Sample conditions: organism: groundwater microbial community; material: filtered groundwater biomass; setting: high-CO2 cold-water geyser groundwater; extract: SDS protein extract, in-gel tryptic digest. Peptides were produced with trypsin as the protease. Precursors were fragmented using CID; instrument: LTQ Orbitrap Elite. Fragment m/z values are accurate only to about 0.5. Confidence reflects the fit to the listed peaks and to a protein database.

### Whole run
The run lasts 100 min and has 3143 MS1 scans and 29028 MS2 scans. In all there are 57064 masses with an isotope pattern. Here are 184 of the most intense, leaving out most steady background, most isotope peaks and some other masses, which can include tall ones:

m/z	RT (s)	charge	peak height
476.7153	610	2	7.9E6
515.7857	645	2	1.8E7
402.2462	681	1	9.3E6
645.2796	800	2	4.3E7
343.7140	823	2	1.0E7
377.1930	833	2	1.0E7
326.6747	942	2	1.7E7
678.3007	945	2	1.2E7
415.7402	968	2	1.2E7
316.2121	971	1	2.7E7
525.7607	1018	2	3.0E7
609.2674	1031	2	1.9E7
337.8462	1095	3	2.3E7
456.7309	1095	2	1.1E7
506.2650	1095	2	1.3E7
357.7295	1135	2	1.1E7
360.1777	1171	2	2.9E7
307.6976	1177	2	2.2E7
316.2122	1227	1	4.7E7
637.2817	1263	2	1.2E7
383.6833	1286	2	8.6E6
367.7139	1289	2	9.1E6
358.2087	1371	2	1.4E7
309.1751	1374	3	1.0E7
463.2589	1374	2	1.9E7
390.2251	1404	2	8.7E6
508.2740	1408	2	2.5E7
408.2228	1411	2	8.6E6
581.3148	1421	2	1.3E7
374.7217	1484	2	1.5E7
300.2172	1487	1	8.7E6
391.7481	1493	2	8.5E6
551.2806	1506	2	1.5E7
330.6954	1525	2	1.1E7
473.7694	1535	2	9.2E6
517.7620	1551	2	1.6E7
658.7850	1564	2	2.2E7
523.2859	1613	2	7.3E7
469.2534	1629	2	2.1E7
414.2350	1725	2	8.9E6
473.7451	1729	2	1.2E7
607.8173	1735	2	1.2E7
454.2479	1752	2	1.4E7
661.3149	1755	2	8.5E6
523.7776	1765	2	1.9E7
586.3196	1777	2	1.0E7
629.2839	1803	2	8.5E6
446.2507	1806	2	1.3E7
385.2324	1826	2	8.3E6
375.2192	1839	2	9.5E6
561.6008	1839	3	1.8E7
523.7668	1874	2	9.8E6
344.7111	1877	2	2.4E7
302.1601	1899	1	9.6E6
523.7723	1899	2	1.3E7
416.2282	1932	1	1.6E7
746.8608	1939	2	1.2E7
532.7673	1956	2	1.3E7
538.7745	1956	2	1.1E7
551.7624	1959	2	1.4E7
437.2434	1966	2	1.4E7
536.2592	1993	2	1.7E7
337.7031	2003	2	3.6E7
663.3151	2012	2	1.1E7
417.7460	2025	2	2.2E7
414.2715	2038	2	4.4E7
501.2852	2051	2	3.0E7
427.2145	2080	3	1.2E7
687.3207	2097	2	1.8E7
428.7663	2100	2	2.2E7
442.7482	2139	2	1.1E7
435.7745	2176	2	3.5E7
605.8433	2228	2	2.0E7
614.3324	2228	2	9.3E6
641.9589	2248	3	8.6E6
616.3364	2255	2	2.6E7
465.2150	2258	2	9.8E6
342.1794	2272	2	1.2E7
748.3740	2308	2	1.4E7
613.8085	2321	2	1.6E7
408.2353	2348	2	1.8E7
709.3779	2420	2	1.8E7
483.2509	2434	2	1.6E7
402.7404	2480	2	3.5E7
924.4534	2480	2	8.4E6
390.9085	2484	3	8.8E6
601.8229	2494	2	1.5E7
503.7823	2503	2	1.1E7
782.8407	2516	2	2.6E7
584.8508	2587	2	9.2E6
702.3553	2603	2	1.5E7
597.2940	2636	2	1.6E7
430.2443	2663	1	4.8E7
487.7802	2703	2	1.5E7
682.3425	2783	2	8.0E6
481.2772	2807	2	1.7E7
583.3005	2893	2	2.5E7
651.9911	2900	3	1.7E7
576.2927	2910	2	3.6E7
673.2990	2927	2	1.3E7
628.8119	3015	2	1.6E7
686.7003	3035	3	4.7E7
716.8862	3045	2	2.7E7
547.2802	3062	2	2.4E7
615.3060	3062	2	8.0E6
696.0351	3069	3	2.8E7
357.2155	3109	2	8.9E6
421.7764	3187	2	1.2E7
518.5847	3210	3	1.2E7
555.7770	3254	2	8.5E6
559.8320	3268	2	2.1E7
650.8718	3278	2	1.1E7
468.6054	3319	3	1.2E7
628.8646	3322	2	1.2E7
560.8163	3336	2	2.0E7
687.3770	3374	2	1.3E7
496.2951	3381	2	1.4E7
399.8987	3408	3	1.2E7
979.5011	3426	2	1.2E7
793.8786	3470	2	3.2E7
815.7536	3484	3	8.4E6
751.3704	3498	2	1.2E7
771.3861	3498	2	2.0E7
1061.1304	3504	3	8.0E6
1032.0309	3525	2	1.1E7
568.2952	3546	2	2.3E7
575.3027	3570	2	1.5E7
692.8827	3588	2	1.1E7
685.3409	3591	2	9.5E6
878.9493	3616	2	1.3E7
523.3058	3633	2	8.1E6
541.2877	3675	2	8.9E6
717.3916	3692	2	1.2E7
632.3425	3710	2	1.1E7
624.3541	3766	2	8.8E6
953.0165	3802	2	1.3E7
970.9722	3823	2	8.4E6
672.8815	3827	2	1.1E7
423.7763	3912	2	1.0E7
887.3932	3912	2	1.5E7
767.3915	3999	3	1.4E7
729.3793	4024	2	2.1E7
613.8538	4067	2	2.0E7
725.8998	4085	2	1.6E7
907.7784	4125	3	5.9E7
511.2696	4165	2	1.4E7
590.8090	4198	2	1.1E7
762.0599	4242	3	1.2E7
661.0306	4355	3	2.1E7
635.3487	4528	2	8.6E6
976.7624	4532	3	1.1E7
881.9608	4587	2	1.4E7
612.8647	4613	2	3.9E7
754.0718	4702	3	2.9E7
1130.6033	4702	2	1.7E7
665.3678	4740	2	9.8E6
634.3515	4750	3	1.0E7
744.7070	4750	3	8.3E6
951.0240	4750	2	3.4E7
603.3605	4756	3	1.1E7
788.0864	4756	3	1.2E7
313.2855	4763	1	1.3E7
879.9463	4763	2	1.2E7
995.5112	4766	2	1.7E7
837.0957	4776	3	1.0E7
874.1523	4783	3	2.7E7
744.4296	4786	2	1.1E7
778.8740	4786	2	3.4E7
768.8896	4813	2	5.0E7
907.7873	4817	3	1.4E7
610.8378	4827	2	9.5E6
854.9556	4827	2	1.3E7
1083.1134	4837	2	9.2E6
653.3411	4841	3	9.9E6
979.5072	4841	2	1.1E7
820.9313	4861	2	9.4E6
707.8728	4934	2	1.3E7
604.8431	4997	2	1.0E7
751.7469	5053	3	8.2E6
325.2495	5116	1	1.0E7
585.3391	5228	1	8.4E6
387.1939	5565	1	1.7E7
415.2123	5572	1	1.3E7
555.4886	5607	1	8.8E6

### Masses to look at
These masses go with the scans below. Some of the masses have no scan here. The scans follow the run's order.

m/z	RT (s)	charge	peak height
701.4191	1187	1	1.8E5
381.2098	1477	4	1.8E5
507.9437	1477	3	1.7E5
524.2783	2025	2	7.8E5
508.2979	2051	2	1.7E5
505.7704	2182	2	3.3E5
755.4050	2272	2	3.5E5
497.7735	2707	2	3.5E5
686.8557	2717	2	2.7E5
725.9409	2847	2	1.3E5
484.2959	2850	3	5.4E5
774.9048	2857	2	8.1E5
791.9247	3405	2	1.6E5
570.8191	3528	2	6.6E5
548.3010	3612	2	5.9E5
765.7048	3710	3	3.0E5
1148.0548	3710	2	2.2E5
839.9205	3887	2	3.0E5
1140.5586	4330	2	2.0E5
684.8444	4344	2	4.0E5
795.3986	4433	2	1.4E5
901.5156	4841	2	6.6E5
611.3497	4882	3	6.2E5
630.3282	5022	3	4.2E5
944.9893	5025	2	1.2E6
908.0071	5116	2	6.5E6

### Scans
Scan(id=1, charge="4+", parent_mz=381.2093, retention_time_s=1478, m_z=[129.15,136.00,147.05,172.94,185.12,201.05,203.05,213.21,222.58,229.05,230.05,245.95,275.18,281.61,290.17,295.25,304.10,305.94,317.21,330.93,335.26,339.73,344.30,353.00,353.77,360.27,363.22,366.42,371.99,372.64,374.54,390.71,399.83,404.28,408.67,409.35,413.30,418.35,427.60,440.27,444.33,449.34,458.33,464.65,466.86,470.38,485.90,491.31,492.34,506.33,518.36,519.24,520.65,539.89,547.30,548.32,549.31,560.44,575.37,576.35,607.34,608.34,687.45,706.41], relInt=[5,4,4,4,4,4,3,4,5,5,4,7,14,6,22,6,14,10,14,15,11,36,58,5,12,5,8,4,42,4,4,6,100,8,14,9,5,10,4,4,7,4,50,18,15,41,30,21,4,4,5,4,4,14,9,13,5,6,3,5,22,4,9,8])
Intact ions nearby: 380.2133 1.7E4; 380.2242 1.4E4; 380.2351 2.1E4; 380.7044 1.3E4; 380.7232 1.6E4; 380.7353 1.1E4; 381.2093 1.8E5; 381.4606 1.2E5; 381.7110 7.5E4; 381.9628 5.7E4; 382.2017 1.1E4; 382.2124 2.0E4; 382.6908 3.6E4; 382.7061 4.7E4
Proposed sequence: IKSDYVEPVTDKK
ID confidence: 0.99
Fragment matches:
136.00	immonium Y
147.05	y1
275.18	y2
304.10	b5++
335.26	y6-H2O++
344.30	y6++
353.77	b6++
399.83	y7-H2O++
408.67	y7++
418.35	b7++
444.33	b4
458.33	y8++
466.86	b8++
470.38	y12+++
491.31	y4
492.34	y4 M+1
539.89	y9++
607.34	b5
608.34	b5 M+1
687.45	y6
706.41	b6

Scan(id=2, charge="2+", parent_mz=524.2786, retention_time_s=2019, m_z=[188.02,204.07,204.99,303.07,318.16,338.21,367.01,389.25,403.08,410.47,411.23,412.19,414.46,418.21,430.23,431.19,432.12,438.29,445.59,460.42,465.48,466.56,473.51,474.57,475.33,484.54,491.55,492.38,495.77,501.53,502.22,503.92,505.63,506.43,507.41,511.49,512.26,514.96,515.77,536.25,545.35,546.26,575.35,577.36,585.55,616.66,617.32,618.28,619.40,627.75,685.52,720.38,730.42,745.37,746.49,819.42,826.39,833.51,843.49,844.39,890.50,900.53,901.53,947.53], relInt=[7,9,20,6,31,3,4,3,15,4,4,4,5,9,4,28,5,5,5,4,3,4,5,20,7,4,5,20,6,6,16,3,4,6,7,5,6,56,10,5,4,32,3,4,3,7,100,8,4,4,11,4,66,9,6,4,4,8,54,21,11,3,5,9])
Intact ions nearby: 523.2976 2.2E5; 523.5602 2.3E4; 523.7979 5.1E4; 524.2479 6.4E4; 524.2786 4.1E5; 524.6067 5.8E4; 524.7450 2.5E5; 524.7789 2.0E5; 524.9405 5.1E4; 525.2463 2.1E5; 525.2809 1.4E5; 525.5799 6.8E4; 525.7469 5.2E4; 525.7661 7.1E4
Proposed sequence: GM[+15.9949]LLADQVGK
ID confidence: 0.99
Fragment matches:
204.07	y2
204.99	b2
318.16	b3
431.19	y4 or b4
495.77	y9++
502.22	b5
514.96	prec-H2O++
546.26	y5
617.32	y6
618.28	y6 M+1
730.42	y7
745.37	b7
843.49	y8
901.53	b9

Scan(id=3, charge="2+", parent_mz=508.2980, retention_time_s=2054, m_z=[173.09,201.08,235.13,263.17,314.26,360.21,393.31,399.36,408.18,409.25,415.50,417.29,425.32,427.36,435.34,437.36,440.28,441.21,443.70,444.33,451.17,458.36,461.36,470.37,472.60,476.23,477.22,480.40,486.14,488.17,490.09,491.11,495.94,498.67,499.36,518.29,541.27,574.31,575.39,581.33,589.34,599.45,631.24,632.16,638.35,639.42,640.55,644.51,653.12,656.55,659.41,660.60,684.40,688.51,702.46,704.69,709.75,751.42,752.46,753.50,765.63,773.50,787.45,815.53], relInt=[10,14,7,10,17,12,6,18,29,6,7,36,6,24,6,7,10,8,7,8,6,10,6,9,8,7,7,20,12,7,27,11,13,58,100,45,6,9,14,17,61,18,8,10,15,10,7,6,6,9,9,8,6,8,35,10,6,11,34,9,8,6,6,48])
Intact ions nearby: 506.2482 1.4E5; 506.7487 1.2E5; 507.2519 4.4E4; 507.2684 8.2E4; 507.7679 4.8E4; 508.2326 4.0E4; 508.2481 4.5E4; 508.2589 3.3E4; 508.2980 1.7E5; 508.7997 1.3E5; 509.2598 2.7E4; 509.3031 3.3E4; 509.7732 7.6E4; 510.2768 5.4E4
Proposed sequence: TVLLATGGAGR
ID confidence: 0.99
Fragment matches:
173.09	a2
201.08	b2
314.26	b3
360.21	y4
399.36	a4
417.29	y5
427.36	b4
470.37	a5
480.40	b5-H2O
499.36	prec-H2O++
518.29	y6
581.33	b6-H2O
589.34	y7
599.45	b6
638.35	b7-H2O
656.55	b7
684.40	y8-H2O
702.46	y8
815.53	y9

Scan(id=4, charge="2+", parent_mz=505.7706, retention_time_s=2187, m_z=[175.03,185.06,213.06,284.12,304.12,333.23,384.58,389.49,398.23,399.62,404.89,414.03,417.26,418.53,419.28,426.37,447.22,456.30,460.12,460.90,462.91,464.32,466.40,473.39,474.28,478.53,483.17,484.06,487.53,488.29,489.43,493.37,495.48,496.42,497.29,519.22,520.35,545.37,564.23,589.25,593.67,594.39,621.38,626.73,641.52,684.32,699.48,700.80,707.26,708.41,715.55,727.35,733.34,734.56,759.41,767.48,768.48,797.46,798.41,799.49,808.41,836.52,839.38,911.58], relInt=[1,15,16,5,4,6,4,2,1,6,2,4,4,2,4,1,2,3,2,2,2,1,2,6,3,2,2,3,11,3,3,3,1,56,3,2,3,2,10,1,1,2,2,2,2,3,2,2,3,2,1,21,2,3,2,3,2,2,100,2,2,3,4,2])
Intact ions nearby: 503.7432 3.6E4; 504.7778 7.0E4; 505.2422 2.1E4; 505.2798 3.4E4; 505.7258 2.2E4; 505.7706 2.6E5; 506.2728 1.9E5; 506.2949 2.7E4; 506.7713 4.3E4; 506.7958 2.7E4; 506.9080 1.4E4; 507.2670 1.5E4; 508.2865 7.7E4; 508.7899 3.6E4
Proposed sequence: VIAYM[+15.9949]IER
ID confidence: 0.99
Fragment matches:
185.06	a2
213.06	b2
284.12	b3
304.12	y2
417.26	y3
447.22	b4
456.30	y7++
496.42	prec-H2O++
564.23	y4
707.26	b6
727.35	y5
798.41	y6
799.49	y6 M+1
836.52	b7

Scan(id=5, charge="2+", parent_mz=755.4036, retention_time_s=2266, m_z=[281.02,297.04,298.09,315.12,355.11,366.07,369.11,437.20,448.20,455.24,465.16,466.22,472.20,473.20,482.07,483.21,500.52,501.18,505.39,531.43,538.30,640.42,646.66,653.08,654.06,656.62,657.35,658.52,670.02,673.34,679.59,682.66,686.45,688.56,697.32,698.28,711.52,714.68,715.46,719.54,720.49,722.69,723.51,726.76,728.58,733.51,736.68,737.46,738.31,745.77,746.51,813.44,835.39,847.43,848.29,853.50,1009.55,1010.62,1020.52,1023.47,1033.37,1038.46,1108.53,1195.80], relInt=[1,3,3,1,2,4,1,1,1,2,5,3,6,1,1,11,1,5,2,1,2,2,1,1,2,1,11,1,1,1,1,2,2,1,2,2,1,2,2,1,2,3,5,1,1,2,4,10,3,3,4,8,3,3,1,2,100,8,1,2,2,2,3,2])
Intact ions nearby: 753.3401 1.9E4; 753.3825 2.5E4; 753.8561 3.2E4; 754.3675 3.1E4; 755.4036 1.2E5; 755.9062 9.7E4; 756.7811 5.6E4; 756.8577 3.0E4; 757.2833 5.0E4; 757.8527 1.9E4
Proposed sequence: EGQSVPVGVGQPTVR
ID confidence: 0.90
Fragment matches:
297.04	b3-H2O
455.24	y4-NH3
472.20	y4
483.21	b5-H2O
501.18	b5
505.39	y10++
657.35	y6
658.52	y6 M+1
737.46	b8-NH3
746.51	prec-H2O++
813.44	y8
835.39	b9-H2O
853.50	b9
1009.55	y10
1010.62	y10 M+1
1038.46	b11
1108.53	y11
1195.80	y12

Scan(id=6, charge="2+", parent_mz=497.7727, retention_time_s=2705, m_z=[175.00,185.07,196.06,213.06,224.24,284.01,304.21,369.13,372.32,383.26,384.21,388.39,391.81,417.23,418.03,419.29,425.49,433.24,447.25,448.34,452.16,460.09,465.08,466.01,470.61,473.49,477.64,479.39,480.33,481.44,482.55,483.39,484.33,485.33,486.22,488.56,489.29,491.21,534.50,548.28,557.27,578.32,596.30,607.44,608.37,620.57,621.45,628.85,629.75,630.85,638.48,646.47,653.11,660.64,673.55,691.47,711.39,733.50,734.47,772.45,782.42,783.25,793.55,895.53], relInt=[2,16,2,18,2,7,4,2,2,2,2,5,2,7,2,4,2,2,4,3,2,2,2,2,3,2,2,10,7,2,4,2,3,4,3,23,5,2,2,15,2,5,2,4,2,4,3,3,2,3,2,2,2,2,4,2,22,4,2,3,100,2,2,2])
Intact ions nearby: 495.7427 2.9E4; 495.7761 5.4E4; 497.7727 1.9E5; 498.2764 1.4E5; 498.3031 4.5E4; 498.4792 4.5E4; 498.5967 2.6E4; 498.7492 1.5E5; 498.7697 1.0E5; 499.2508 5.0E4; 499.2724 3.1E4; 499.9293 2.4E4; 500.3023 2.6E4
Relative to scan 4, the neutral mass is about 16.00 Da lighter. Shared peaks include that scan's b2, b4, y2 and y3. Shifted by that mass: that scan's b6 to 691.47, y4 to 548.28, y5 to 711.39, y6 to 782.42.
Proposed sequence: VIAYMIER
ID confidence: 0.99
Fragment matches:
185.07	a2
213.06	b2
304.21	y2
417.23	y3
418.03	y3 M+1
419.29	a4
447.25	b4
488.56	prec-H2O++
548.28	y4
578.32	b5
691.47	b6
711.39	y5
782.42	y6
783.25	y6 M+1

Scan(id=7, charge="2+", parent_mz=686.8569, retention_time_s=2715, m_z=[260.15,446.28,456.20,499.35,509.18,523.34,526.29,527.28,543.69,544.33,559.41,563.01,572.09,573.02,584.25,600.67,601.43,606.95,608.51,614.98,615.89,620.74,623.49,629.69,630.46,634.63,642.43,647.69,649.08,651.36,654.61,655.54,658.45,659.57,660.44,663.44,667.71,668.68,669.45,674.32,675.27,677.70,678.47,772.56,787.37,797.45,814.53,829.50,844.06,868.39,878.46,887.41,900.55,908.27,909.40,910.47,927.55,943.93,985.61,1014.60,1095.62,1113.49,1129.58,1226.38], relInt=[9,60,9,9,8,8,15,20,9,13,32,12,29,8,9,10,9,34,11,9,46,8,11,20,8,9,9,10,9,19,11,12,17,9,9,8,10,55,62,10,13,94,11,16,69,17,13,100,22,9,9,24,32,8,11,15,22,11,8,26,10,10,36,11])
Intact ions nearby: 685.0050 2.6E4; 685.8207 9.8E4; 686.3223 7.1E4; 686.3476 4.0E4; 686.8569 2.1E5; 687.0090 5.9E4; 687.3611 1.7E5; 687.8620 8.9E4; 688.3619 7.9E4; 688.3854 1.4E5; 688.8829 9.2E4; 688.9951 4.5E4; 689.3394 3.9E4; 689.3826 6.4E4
Proposed sequence: AATDNAGNVIGELK
ID confidence: 0.99
Fragment matches:
260.15	y2
446.28	y4
456.20	b5-NH3
526.29	b6-H2O
527.28	b6-NH3
544.33	b6
559.41	y5
584.25	b7-NH3
615.89	y12++
651.36	y13++
658.45	y6
659.57	y6 M+1
677.70	prec-H2O++
772.56	y7
797.45	b9-NH3
814.53	b9
829.50	y8
900.55	y9
909.40	b10-H2O
910.47	b10-NH3
927.55	b10
1014.60	y10
1095.62	b12-H2O
1113.49	b12
1129.58	y11

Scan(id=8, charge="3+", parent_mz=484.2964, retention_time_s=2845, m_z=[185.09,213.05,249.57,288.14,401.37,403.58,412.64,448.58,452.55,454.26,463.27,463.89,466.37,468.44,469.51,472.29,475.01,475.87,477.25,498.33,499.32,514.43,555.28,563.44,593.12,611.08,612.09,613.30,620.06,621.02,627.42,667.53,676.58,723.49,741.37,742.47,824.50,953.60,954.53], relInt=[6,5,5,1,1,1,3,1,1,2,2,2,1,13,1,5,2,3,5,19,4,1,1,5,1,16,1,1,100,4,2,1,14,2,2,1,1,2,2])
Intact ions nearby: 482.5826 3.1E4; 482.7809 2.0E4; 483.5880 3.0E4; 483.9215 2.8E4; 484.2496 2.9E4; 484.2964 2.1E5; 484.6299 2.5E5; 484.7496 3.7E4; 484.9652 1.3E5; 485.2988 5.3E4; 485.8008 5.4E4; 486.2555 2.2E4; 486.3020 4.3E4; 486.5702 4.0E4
Proposed sequence: VLLRPSGTEPLLR
ID confidence: 0.95
Fragment matches:
185.09	a2
213.05	b2
249.57	y4++
412.64	b8++
468.44	b9-H2O++
498.33	y4
499.32	y4 M+1
563.44	y10++
611.08	y11-H2O++
620.06	y11++
676.58	y12++
723.49	b7
824.50	b8
953.60	b9
954.53	b9 M+1

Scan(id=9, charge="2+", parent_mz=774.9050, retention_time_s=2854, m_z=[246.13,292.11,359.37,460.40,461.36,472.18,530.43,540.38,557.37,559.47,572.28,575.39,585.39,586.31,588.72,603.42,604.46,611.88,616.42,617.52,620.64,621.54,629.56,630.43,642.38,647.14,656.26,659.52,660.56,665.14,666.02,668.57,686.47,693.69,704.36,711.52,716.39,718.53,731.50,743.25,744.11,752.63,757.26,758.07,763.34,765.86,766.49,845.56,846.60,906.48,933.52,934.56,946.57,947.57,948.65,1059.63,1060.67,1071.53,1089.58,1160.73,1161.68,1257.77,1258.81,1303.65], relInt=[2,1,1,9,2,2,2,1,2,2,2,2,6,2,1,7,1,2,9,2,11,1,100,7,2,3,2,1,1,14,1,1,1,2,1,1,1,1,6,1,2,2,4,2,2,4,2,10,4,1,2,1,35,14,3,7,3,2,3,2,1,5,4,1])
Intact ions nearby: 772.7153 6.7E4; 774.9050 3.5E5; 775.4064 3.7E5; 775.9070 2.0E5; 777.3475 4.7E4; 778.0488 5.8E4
Proposed sequence: YGAPTITNDGVTIAR
ID confidence: 0.99
Fragment matches:
246.13	y2
359.37	y3
460.40	y4
461.36	y4 M+1
472.18	b5-H2O
559.47	y5
585.39	b6-H2O
586.31	b6-H2O M+1
603.42	b6
604.46	b6 M+1
616.42	y6
617.52	y6 M+1
620.64	y12-H2O++
629.56	y12++
665.14	y13++
731.50	y7
845.56	y8
846.60	y8 M+1
933.52	b9
934.56	b9 M+1
946.57	y9
947.57	y9 M+1
1059.63	y10
1060.67	y10 M+1
1071.53	b11-H2O
1089.58	b11
1257.77	y12
1258.81	y12 M+1

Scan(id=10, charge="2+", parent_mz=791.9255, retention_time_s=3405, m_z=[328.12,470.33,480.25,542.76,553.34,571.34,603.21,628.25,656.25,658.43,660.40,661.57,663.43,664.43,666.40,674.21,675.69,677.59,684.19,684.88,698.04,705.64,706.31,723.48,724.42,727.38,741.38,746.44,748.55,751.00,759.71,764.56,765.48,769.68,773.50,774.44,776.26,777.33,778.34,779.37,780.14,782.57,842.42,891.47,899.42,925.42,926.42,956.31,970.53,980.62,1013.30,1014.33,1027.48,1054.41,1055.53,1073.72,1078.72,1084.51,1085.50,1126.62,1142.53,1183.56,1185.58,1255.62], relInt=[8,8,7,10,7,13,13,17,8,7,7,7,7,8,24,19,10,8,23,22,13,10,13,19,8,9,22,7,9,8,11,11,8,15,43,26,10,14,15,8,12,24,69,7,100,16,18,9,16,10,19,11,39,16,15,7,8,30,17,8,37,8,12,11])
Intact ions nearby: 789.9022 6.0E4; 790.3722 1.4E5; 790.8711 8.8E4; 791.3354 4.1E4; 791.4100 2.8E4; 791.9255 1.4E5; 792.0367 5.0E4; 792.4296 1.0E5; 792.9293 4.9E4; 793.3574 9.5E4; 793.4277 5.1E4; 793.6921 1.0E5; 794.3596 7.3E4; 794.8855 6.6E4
Proposed sequence: TIIIDGAGPAADIEAR
ID confidence: 0.99
Fragment matches:
328.12	b3
470.33	y4-H2O
603.21	y5
628.25	y13++
666.40	b7-H2O
674.21	y6
684.88	y14++
727.38	y7-H2O
741.38	b8
842.42	y8
891.47	b10-H2O
899.42	y9
970.53	y10
980.62	b11
1027.48	y11
1142.53	y12
1255.62	y13

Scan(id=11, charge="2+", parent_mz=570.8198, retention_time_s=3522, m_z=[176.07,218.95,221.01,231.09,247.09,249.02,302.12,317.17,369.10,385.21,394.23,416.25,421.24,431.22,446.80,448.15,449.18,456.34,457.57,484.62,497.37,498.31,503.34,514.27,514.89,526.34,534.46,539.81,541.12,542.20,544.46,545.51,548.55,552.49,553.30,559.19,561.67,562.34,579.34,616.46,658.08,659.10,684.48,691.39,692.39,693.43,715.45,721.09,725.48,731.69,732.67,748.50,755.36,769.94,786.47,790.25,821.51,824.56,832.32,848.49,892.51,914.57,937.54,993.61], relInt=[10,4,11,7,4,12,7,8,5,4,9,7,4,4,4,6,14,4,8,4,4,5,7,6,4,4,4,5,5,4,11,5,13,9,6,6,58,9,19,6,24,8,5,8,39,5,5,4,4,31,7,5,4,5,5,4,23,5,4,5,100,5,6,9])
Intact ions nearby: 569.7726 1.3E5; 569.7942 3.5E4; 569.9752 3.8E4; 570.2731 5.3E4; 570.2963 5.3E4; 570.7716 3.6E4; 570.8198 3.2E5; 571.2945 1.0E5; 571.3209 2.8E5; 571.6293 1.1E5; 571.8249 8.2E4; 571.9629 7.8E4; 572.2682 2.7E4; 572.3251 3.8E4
Proposed sequence: FTAEIYVLGK
ID confidence: 0.99
Fragment matches:
221.01	a2
231.09	b2-H2O
249.02	b2
302.12	b3-H2O
317.17	y3
416.25	y4
421.24	a4
431.22	b4-H2O
449.18	b4
561.67	prec-H2O++
579.34	y5
692.39	y6
693.43	y6 M+1
725.48	b6
821.51	y7
892.51	y8
937.54	b8
993.61	y9

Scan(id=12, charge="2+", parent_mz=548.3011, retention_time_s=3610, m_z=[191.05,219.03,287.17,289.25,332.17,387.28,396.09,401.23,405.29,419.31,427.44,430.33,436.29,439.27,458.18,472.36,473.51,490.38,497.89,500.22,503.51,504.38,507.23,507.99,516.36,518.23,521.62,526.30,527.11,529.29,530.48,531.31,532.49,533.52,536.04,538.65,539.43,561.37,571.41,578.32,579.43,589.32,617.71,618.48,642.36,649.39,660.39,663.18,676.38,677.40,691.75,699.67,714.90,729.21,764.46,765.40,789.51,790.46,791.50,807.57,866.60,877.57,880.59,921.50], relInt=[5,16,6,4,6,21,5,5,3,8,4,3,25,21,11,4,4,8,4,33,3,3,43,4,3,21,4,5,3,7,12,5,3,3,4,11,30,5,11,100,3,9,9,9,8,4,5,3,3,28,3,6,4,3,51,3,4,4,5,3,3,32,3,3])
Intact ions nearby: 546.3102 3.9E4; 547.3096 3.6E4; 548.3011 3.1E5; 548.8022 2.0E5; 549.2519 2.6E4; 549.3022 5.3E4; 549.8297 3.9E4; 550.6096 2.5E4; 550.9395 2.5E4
Proposed sequence: FALSVAAFNR
ID confidence: 0.99
Fragment matches:
191.05	a2
219.03	b2
289.25	y2
332.17	b3
401.23	b4-H2O
436.29	y3
439.27	y8++
490.38	a5 or y4-NH3
500.22	b5-H2O
507.23	y4
518.23	b5
539.43	prec-H2O++
571.41	b6-H2O
578.32	y5
579.43	y5 M+1
589.32	b6
642.36	b7-H2O
677.40	y6
764.46	y7
765.40	y7 M+1
789.51	b8-H2O
807.57	b8
877.57	y8
921.50	b9

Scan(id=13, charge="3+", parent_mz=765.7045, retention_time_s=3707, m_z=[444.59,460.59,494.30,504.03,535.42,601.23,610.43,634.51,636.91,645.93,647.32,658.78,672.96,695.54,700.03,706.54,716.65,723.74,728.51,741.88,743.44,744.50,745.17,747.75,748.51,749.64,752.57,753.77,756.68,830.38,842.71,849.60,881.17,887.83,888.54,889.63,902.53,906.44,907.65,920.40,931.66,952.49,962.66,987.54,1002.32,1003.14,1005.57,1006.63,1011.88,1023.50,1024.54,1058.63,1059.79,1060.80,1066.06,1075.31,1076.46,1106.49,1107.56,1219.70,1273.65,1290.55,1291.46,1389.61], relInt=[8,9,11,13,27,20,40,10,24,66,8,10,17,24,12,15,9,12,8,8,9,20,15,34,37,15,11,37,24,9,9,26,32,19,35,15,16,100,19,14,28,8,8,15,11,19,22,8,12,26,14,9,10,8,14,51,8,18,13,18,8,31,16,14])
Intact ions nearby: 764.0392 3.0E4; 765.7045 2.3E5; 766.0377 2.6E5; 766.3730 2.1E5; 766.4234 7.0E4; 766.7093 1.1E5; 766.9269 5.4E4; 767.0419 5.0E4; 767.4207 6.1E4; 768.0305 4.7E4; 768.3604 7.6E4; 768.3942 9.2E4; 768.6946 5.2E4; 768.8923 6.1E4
Proposed sequence: SGETEDSTIADLAVGTNVM[+15.9949]QIK
ID confidence: 0.99
Fragment matches:
535.42	y4
601.23	b6-H2O or b12-H2O++
610.43	b12++
634.51	y5
645.93	b13++
695.54	b14++
745.17	y14++
748.51	y6
749.64	y6 M+1
849.60	y7
881.17	b18++
902.53	b9-H2O
906.44	y8
920.40	b9
987.54	y9-H2O
1005.57	y9
1006.63	y9 M+1
1011.88	y19++
1058.63	y10-H2O
1075.31	b21++
1106.49	b11
1107.56	b11 M+1
1219.70	b12
1290.55	b13
1291.46	b13 M+1
1389.61	b14

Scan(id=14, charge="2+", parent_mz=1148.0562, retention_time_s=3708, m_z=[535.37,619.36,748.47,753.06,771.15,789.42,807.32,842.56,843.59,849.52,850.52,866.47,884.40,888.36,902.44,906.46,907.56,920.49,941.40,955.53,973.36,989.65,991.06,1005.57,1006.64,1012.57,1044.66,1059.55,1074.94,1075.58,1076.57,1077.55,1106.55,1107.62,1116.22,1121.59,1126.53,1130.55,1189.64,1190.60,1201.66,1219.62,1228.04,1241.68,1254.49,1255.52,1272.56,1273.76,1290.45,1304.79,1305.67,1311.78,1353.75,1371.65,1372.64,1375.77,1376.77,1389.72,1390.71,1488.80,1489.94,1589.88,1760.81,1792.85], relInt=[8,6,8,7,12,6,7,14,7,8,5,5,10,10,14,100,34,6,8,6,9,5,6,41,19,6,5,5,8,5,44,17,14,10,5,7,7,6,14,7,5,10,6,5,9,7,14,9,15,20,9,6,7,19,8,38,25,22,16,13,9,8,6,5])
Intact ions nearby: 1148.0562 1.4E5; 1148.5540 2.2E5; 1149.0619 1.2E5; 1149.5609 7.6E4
Same neutral mass as scan 13, in a different charge state and at about the same time. Recurring here: that scan's b11, b12, b14, y4, y6, y7, y8 and y9.
Proposed sequence: SGETEDSTIADLAVGTNVM[+15.9949]QIK
ID confidence: 0.99
Fragment matches:
535.37	y4
619.36	b6
748.47	y6
789.42	b8-H2O
807.32	b8
849.52	y7
850.52	y7 M+1
902.44	b9-H2O
906.46	y8
907.56	y8 M+1
920.49	b9
973.36	b10-H2O
1005.57	y9
1006.64	y9 M+1
1059.55	y10-NH3
1076.57	y10
1077.55	y10 M+1
1106.55	b11
1107.62	b11 M+1
1189.64	y11
1190.60	y11 M+1
1201.66	b12-H2O
1219.62	b12
1272.56	b13-H2O
1273.76	b13-H2O M+1
1304.79	y12
1305.67	y12 M+1
1371.65	b14-H2O
1372.64	b14-H2O M+1
1375.77	y13
1376.77	y13 M+1
1389.72	b14
1390.71	b14 M+1
1488.80	y14
1489.94	y14 M+1
1589.88	y15
1760.81	b18

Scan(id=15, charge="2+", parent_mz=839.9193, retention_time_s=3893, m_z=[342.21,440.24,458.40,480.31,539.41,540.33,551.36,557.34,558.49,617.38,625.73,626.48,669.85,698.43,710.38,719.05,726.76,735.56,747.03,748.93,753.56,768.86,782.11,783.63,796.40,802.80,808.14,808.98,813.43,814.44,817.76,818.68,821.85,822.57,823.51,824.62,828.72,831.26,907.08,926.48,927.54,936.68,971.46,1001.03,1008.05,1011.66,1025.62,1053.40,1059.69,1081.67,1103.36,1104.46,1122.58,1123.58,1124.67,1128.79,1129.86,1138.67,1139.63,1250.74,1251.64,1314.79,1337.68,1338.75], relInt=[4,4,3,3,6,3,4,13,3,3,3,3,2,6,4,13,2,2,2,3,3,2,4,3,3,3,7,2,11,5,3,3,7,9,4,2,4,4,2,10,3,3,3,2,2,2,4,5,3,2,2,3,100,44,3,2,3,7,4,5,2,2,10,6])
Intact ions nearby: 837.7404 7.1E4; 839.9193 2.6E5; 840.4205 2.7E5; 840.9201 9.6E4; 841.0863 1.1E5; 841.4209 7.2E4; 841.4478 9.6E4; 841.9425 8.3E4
Proposed sequence: LEVSQPVLDFADM[+15.9949]AK
ID confidence: 0.99
Fragment matches:
342.21	b3
480.31	y4
539.41	b5-H2O
551.36	y5
557.34	b5
558.49	b5 M+1
698.43	y6
719.05	y13++
735.56	b7-H2O
753.56	b7
796.40	y7-NH3
813.43	y7
814.44	y7 M+1
926.48	y8
927.54	y8 M+1
1025.62	y9
1122.58	y10
1123.58	y10 M+1
1128.79	b10
1250.74	y11
1251.64	y11 M+1
1314.79	b12
1337.68	y12
1338.75	y12 M+1

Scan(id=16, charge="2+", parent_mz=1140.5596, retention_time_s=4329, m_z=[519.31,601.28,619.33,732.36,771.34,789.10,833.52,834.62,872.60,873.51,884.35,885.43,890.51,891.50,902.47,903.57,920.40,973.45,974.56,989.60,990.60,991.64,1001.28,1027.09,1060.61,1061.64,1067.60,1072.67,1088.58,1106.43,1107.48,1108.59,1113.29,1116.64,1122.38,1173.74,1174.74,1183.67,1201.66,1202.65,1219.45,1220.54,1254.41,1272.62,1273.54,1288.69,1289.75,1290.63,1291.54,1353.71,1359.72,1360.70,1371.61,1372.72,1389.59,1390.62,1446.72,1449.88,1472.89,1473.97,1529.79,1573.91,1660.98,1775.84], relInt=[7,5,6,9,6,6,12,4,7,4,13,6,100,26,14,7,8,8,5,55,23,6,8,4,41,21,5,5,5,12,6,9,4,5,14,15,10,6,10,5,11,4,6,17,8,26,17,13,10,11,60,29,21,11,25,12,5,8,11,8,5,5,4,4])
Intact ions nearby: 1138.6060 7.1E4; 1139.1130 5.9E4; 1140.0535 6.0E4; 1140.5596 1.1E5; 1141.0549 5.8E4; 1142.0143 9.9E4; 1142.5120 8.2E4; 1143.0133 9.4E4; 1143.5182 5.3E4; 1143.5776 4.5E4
Proposed sequence: SGETEDSTIADLAVGTNVMQIK via the M+1 peak
ID confidence: 0.99
Fragment matches:
519.31	y4
601.28	b6-H2O
619.33	b6
732.36	y6
833.52	y7
834.62	y7 M+1
872.60	y8-H2O
890.51	y8
891.50	y8 M+1
902.47	b9-H2O
903.57	b9-H2O M+1
920.40	b9
973.45	b10-H2O
974.56	b10-H2O M+1
989.60	y9
990.60	y9 M+1
1060.61	y10
1061.64	y10 M+1
1088.58	b11-H2O
1106.43	b11
1107.48	b11 M+1
1173.74	y11
1174.74	y11 M+1
1219.45	b12
1220.54	b12 M+1
1272.62	b13-H2O
1273.54	b13-H2O M+1
1288.69	y12
1289.75	y12 M+1
1290.63	b13
1291.54	b13 M+1
1359.72	y13
1360.70	y13 M+1
1371.61	b14-H2O
1372.72	b14-H2O M+1
1389.59	b14
1390.62	b14 M+1
1446.72	b15
1472.89	y14
1473.97	y14 M+1
1529.79	b16-H2O
1573.91	y15
1660.98	y16
1775.84	y17

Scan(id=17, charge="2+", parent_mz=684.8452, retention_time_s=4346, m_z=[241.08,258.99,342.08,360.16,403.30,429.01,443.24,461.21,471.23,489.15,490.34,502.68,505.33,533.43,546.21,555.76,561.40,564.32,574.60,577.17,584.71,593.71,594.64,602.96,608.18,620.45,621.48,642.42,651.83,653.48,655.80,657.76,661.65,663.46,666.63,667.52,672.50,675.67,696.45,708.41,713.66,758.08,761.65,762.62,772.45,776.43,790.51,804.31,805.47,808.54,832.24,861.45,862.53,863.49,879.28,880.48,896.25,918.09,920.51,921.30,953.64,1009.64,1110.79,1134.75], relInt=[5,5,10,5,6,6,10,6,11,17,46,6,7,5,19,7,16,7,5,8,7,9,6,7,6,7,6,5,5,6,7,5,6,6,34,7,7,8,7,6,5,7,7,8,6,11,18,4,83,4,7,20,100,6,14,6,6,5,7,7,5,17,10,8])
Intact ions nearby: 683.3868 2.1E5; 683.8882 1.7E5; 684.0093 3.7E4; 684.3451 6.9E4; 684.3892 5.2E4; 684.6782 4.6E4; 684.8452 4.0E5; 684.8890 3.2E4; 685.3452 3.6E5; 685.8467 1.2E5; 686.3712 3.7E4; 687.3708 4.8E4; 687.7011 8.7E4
Proposed sequence: EETFGPFAPVFK
ID confidence: 0.99
Fragment matches:
241.08	b2-H2O
342.08	b3-H2O
360.16	b3
403.30	y7++
489.15	b4-H2O
490.34	y4
505.33	y9++
546.21	b5-H2O
561.40	y5
564.32	b5
620.45	y11++
708.41	y6
790.51	b7-H2O
805.47	y7
808.54	b7
861.45	b8-H2O
862.53	y8
863.49	y8 M+1
879.28	b8
880.48	b8 M+1
1009.64	y9
1110.79	y10

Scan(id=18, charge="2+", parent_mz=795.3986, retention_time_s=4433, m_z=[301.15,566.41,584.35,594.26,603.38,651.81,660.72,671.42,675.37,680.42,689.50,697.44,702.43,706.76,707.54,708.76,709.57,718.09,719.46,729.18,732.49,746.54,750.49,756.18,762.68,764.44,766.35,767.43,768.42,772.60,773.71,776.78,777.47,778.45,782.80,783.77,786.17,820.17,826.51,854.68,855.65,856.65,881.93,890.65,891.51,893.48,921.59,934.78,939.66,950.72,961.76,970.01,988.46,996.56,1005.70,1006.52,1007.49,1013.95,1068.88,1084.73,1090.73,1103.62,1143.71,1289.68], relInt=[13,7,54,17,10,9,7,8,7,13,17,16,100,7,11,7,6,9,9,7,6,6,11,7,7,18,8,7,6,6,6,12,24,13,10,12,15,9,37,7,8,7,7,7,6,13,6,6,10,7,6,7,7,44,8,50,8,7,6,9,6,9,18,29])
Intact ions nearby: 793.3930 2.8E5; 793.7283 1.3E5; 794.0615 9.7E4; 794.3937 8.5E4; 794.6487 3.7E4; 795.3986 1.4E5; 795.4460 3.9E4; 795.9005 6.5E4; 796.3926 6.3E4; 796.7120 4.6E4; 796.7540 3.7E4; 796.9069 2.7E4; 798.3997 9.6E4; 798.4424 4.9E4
Proposed sequence: DAPYFGIEIPDAPGK
ID confidence: 0.99
Fragment matches:
301.15	y3
584.35	y6
594.26	b5
680.42	y7-NH3
697.44	y7
702.43	y13++
746.54	b7-H2O
764.44	b7
826.51	y8
893.48	b8
921.59	y9-H2O
939.66	y9
988.46	b9-H2O
996.56	y10
1006.52	b9
1007.49	b9 M+1
1103.62	b10
1143.71	y11
1289.68	b12

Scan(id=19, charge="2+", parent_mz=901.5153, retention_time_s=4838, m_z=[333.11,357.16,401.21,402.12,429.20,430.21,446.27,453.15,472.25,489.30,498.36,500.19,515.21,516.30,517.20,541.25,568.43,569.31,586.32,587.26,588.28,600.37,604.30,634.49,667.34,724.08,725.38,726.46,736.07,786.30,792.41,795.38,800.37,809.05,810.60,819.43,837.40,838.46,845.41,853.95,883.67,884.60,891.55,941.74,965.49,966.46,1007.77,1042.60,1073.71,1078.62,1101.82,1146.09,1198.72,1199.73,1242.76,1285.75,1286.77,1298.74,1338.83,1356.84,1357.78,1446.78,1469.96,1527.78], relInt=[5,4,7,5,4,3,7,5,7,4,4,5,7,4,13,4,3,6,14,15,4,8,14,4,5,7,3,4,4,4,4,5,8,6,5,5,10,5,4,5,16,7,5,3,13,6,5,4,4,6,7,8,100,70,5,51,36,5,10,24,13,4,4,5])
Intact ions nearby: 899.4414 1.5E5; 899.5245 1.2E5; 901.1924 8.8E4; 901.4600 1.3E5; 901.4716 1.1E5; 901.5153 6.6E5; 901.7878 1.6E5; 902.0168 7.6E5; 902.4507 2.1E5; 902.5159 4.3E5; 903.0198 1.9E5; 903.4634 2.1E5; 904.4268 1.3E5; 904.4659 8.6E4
Proposed sequence: ANFLASPPLVVAYAIAGK
ID confidence: 0.99
Fragment matches:
333.11	b3
429.20	b4-NH3
446.27	b4
489.30	a5
500.19	b5-NH3
517.20	b5
586.32	b6-H2O
587.26	b6-NH3
588.28	b6-NH3 M+1
604.30	b6
792.41	y8
809.05	y16++
891.55	y9
1198.72	y12
1199.73	y12 M+1
1285.75	y13
1286.77	y13 M+1
1338.83	y14-H2O
1356.84	y14
1357.78	y14 M+1
1469.96	y15
1527.78	b15

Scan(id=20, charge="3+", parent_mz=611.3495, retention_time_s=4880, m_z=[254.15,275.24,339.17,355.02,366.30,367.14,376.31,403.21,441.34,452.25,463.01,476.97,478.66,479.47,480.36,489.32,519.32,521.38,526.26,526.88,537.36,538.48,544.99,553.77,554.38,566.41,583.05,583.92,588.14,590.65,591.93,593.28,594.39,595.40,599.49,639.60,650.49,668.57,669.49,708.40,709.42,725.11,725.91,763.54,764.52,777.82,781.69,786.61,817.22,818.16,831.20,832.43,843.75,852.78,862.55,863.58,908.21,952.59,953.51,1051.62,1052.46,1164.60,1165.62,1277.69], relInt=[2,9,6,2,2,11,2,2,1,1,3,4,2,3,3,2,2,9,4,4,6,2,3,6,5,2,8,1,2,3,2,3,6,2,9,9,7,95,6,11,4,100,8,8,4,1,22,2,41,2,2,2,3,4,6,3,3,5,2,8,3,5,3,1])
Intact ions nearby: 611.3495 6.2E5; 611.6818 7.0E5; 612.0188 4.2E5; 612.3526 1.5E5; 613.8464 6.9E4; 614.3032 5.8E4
Proposed sequence: QAALLDNPFVLLFDKK
ID confidence: 0.99
Fragment matches:
275.24	y2
366.30	b4-H2O
367.14	b4-NH3
480.36	b5-NH3
521.38	y13+++
537.36	y4
538.48	y4 M+1
583.05	b11-H2O++
591.93	b11++
594.39	b6-H2O
639.60	b12-H2O++
650.49	y5
668.57	y11++
708.40	b7-H2O
725.11	y12++
763.54	y6
764.52	y6 M+1
781.69	y13++
817.22	y14++
862.55	y7
863.58	y7 M+1
952.59	b9-H2O
1051.62	b10-H2O
1052.46	b10-H2O M+1

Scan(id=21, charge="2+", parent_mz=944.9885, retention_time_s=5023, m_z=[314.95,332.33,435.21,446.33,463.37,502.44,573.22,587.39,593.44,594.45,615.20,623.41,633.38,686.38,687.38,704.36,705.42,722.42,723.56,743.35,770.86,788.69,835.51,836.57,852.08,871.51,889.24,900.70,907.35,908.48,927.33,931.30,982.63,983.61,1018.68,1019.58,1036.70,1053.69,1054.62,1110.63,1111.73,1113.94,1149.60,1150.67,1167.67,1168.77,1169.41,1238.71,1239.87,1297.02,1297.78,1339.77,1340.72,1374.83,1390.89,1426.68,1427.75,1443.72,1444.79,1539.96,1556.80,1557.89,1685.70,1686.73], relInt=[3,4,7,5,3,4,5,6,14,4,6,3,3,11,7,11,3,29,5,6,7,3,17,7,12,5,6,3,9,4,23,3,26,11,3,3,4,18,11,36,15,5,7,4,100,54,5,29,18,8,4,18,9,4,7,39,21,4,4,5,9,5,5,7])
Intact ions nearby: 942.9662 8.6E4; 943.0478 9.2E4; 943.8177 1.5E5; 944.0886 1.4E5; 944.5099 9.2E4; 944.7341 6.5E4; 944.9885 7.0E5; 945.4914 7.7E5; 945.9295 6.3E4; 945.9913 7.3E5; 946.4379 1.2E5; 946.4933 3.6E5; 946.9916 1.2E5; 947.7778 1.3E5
Proposed sequence: VSYISTAGGAFLEFLEGK
ID confidence: 0.99
Fragment matches:
332.33	b3-H2O
446.33	y4
463.37	b4
593.44	y5
594.45	y5 M+1
623.41	a6
633.38	b6-H2O
704.36	b7-H2O or y6-H2O
722.42	y6 or b7
835.51	y7
852.08	y16++
982.63	y8
983.61	y8 M+1
1053.69	y9
1054.62	b11
1110.63	y10
1111.73	y10 M+1
1167.67	y11
1168.77	y11 M+1
1238.71	y12
1239.87	y12 M+1
1339.77	y13
1340.72	y13 M+1
1426.68	y14
1427.75	y14 M+1
1443.72	b14
1444.79	b14 M+1
1539.96	y15
1556.80	b15
1557.89	b15 M+1

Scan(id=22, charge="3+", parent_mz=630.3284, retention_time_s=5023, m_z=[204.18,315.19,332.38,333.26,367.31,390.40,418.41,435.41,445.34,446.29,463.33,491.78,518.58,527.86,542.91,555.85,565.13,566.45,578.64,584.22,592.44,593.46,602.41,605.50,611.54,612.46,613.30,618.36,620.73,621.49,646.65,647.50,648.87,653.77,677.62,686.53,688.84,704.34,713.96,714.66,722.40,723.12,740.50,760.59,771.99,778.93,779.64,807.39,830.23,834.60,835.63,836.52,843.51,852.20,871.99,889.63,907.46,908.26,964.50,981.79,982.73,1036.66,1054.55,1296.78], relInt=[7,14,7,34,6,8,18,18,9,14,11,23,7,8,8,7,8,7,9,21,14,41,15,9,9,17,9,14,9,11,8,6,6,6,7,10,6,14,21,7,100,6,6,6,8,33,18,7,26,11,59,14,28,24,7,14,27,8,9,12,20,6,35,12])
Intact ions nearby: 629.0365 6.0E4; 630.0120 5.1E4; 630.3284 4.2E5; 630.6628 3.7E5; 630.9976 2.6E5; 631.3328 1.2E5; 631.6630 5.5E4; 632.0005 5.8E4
Same neutral mass as scan 21, at another charge and at about the same time. Shared peaks include that scan's b4, b11, y4, y5, y7 and y16++.
Proposed sequence: VSYISTAGGAFLEFLEGK
ID confidence: 0.99
Fragment matches:
204.18	y2
315.19	y3-H2O
333.26	y3
390.40	b8++
418.41	y7++
445.34	b4-H2O or b10-H2O++
446.29	y4
463.33	b4
491.78	y8++
555.85	y10++
584.22	y11++ or b12++
593.46	y5
648.87	b13++
704.34	b7-H2O or y6-H2O
713.96	y14++
722.40	y6 or b7
778.93	b15++
834.60	b16-H2O++
835.63	y7
852.20	y16++
871.99	b17++
907.46	b10
908.26	b10 M+1
964.50	y8-H2O
1054.55	b11
1296.78	b13

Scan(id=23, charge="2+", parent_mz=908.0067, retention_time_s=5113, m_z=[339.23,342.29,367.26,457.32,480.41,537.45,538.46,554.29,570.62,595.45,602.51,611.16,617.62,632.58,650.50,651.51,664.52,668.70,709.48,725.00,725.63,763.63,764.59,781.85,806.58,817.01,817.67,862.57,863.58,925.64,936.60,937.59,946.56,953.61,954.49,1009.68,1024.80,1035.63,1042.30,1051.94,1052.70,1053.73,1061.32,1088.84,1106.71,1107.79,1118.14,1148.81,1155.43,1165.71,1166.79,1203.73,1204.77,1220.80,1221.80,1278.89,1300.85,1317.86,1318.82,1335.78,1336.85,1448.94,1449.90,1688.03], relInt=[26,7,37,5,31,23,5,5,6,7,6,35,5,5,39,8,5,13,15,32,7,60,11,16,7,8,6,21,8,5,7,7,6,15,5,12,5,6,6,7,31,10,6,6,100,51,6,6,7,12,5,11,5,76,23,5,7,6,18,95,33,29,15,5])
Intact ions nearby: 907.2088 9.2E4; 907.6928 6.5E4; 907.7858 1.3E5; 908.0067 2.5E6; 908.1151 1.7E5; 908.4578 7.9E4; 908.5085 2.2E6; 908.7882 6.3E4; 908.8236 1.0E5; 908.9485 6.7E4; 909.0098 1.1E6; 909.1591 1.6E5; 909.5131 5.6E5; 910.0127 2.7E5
Against scan 20, this peptide measures about 17.03 Da lighter. Recurring here: scan 20's y4, y5, y6, y7, y11++, y12++, y13++ and y14++.
Proposed sequence: [-17.0265]-QAALLDNPFVLLFDKK
ID confidence: 0.99
Fragment matches:
339.23	a4
367.26	b4
480.41	b5
537.45	y4
538.46	y4 M+1
595.45	b6
611.16	y10++
632.58	y5-H2O
650.50	y5
651.51	y5 M+1
668.70	y11++
709.48	b7
725.00	y12++
763.63	y6
764.59	y6 M+1
781.85	y13++
806.58	b8
817.01	y14++
862.57	y7
863.58	y7 M+1
925.64	a9
936.60	b9-NH3
953.61	b9
954.49	b9 M+1
1009.68	y8
1035.63	b10-NH3
1052.70	b10
1053.73	b10 M+1
1088.84	y9-H2O
1106.71	y9
1107.79	y9 M+1
1148.81	b11-NH3
1165.71	b11
1166.79	b11 M+1
1203.73	y10-NH3
1204.77	y10-NH3 M+1
1220.80	y10
1221.80	y10 M+1
1278.89	b12
1317.86	y11-H2O
1318.82	y11-NH3
1335.78	y11
1336.85	y11 M+1
1448.94	y12
1449.90	y12 M+1

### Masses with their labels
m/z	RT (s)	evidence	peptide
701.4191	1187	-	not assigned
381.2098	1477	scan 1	IKSDYVEPVTDKK
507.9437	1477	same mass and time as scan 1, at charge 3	IKSDYVEPVTDKK
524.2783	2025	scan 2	GM[+15.9949]LLADQVGK
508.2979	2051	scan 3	TVLLATGGAGR
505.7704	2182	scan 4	VIAYM[+15.9949]IER
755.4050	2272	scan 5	EGQSVPVGVGQPTVR
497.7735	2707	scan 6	VIAYMIER
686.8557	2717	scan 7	AATDNAGNVIGELK
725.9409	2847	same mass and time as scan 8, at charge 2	VLLRPSGTEPLLR
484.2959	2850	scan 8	VLLRPSGTEPLLR
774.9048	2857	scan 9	YGAPTITNDGVTIAR
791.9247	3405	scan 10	TIIIDGAGPAADIEAR
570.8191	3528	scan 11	FTAEIYVLGK
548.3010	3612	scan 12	FALSVAAFNR
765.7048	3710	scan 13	SGETEDSTIADLAVGTNVM[+15.9949]QIK
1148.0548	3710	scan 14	SGETEDSTIADLAVGTNVM[+15.9949]QIK
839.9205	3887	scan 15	LEVSQPVLDFADM[+15.9949]AK
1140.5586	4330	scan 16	SGETEDSTIADLAVGTNVMQIK via the M+1 peak
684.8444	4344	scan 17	EETFGPFAPVFK
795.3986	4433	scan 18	DAPYFGIEIPDAPGK
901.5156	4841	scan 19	ANFLASPPLVVAYAIAGK
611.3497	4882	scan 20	QAALLDNPFVLLFDKK
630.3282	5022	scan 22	VSYISTAGGAFLEFLEGK
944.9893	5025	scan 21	VSYISTAGGAFLEFLEGK
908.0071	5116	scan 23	[-17.0265]-QAALLDNPFVLLFDKK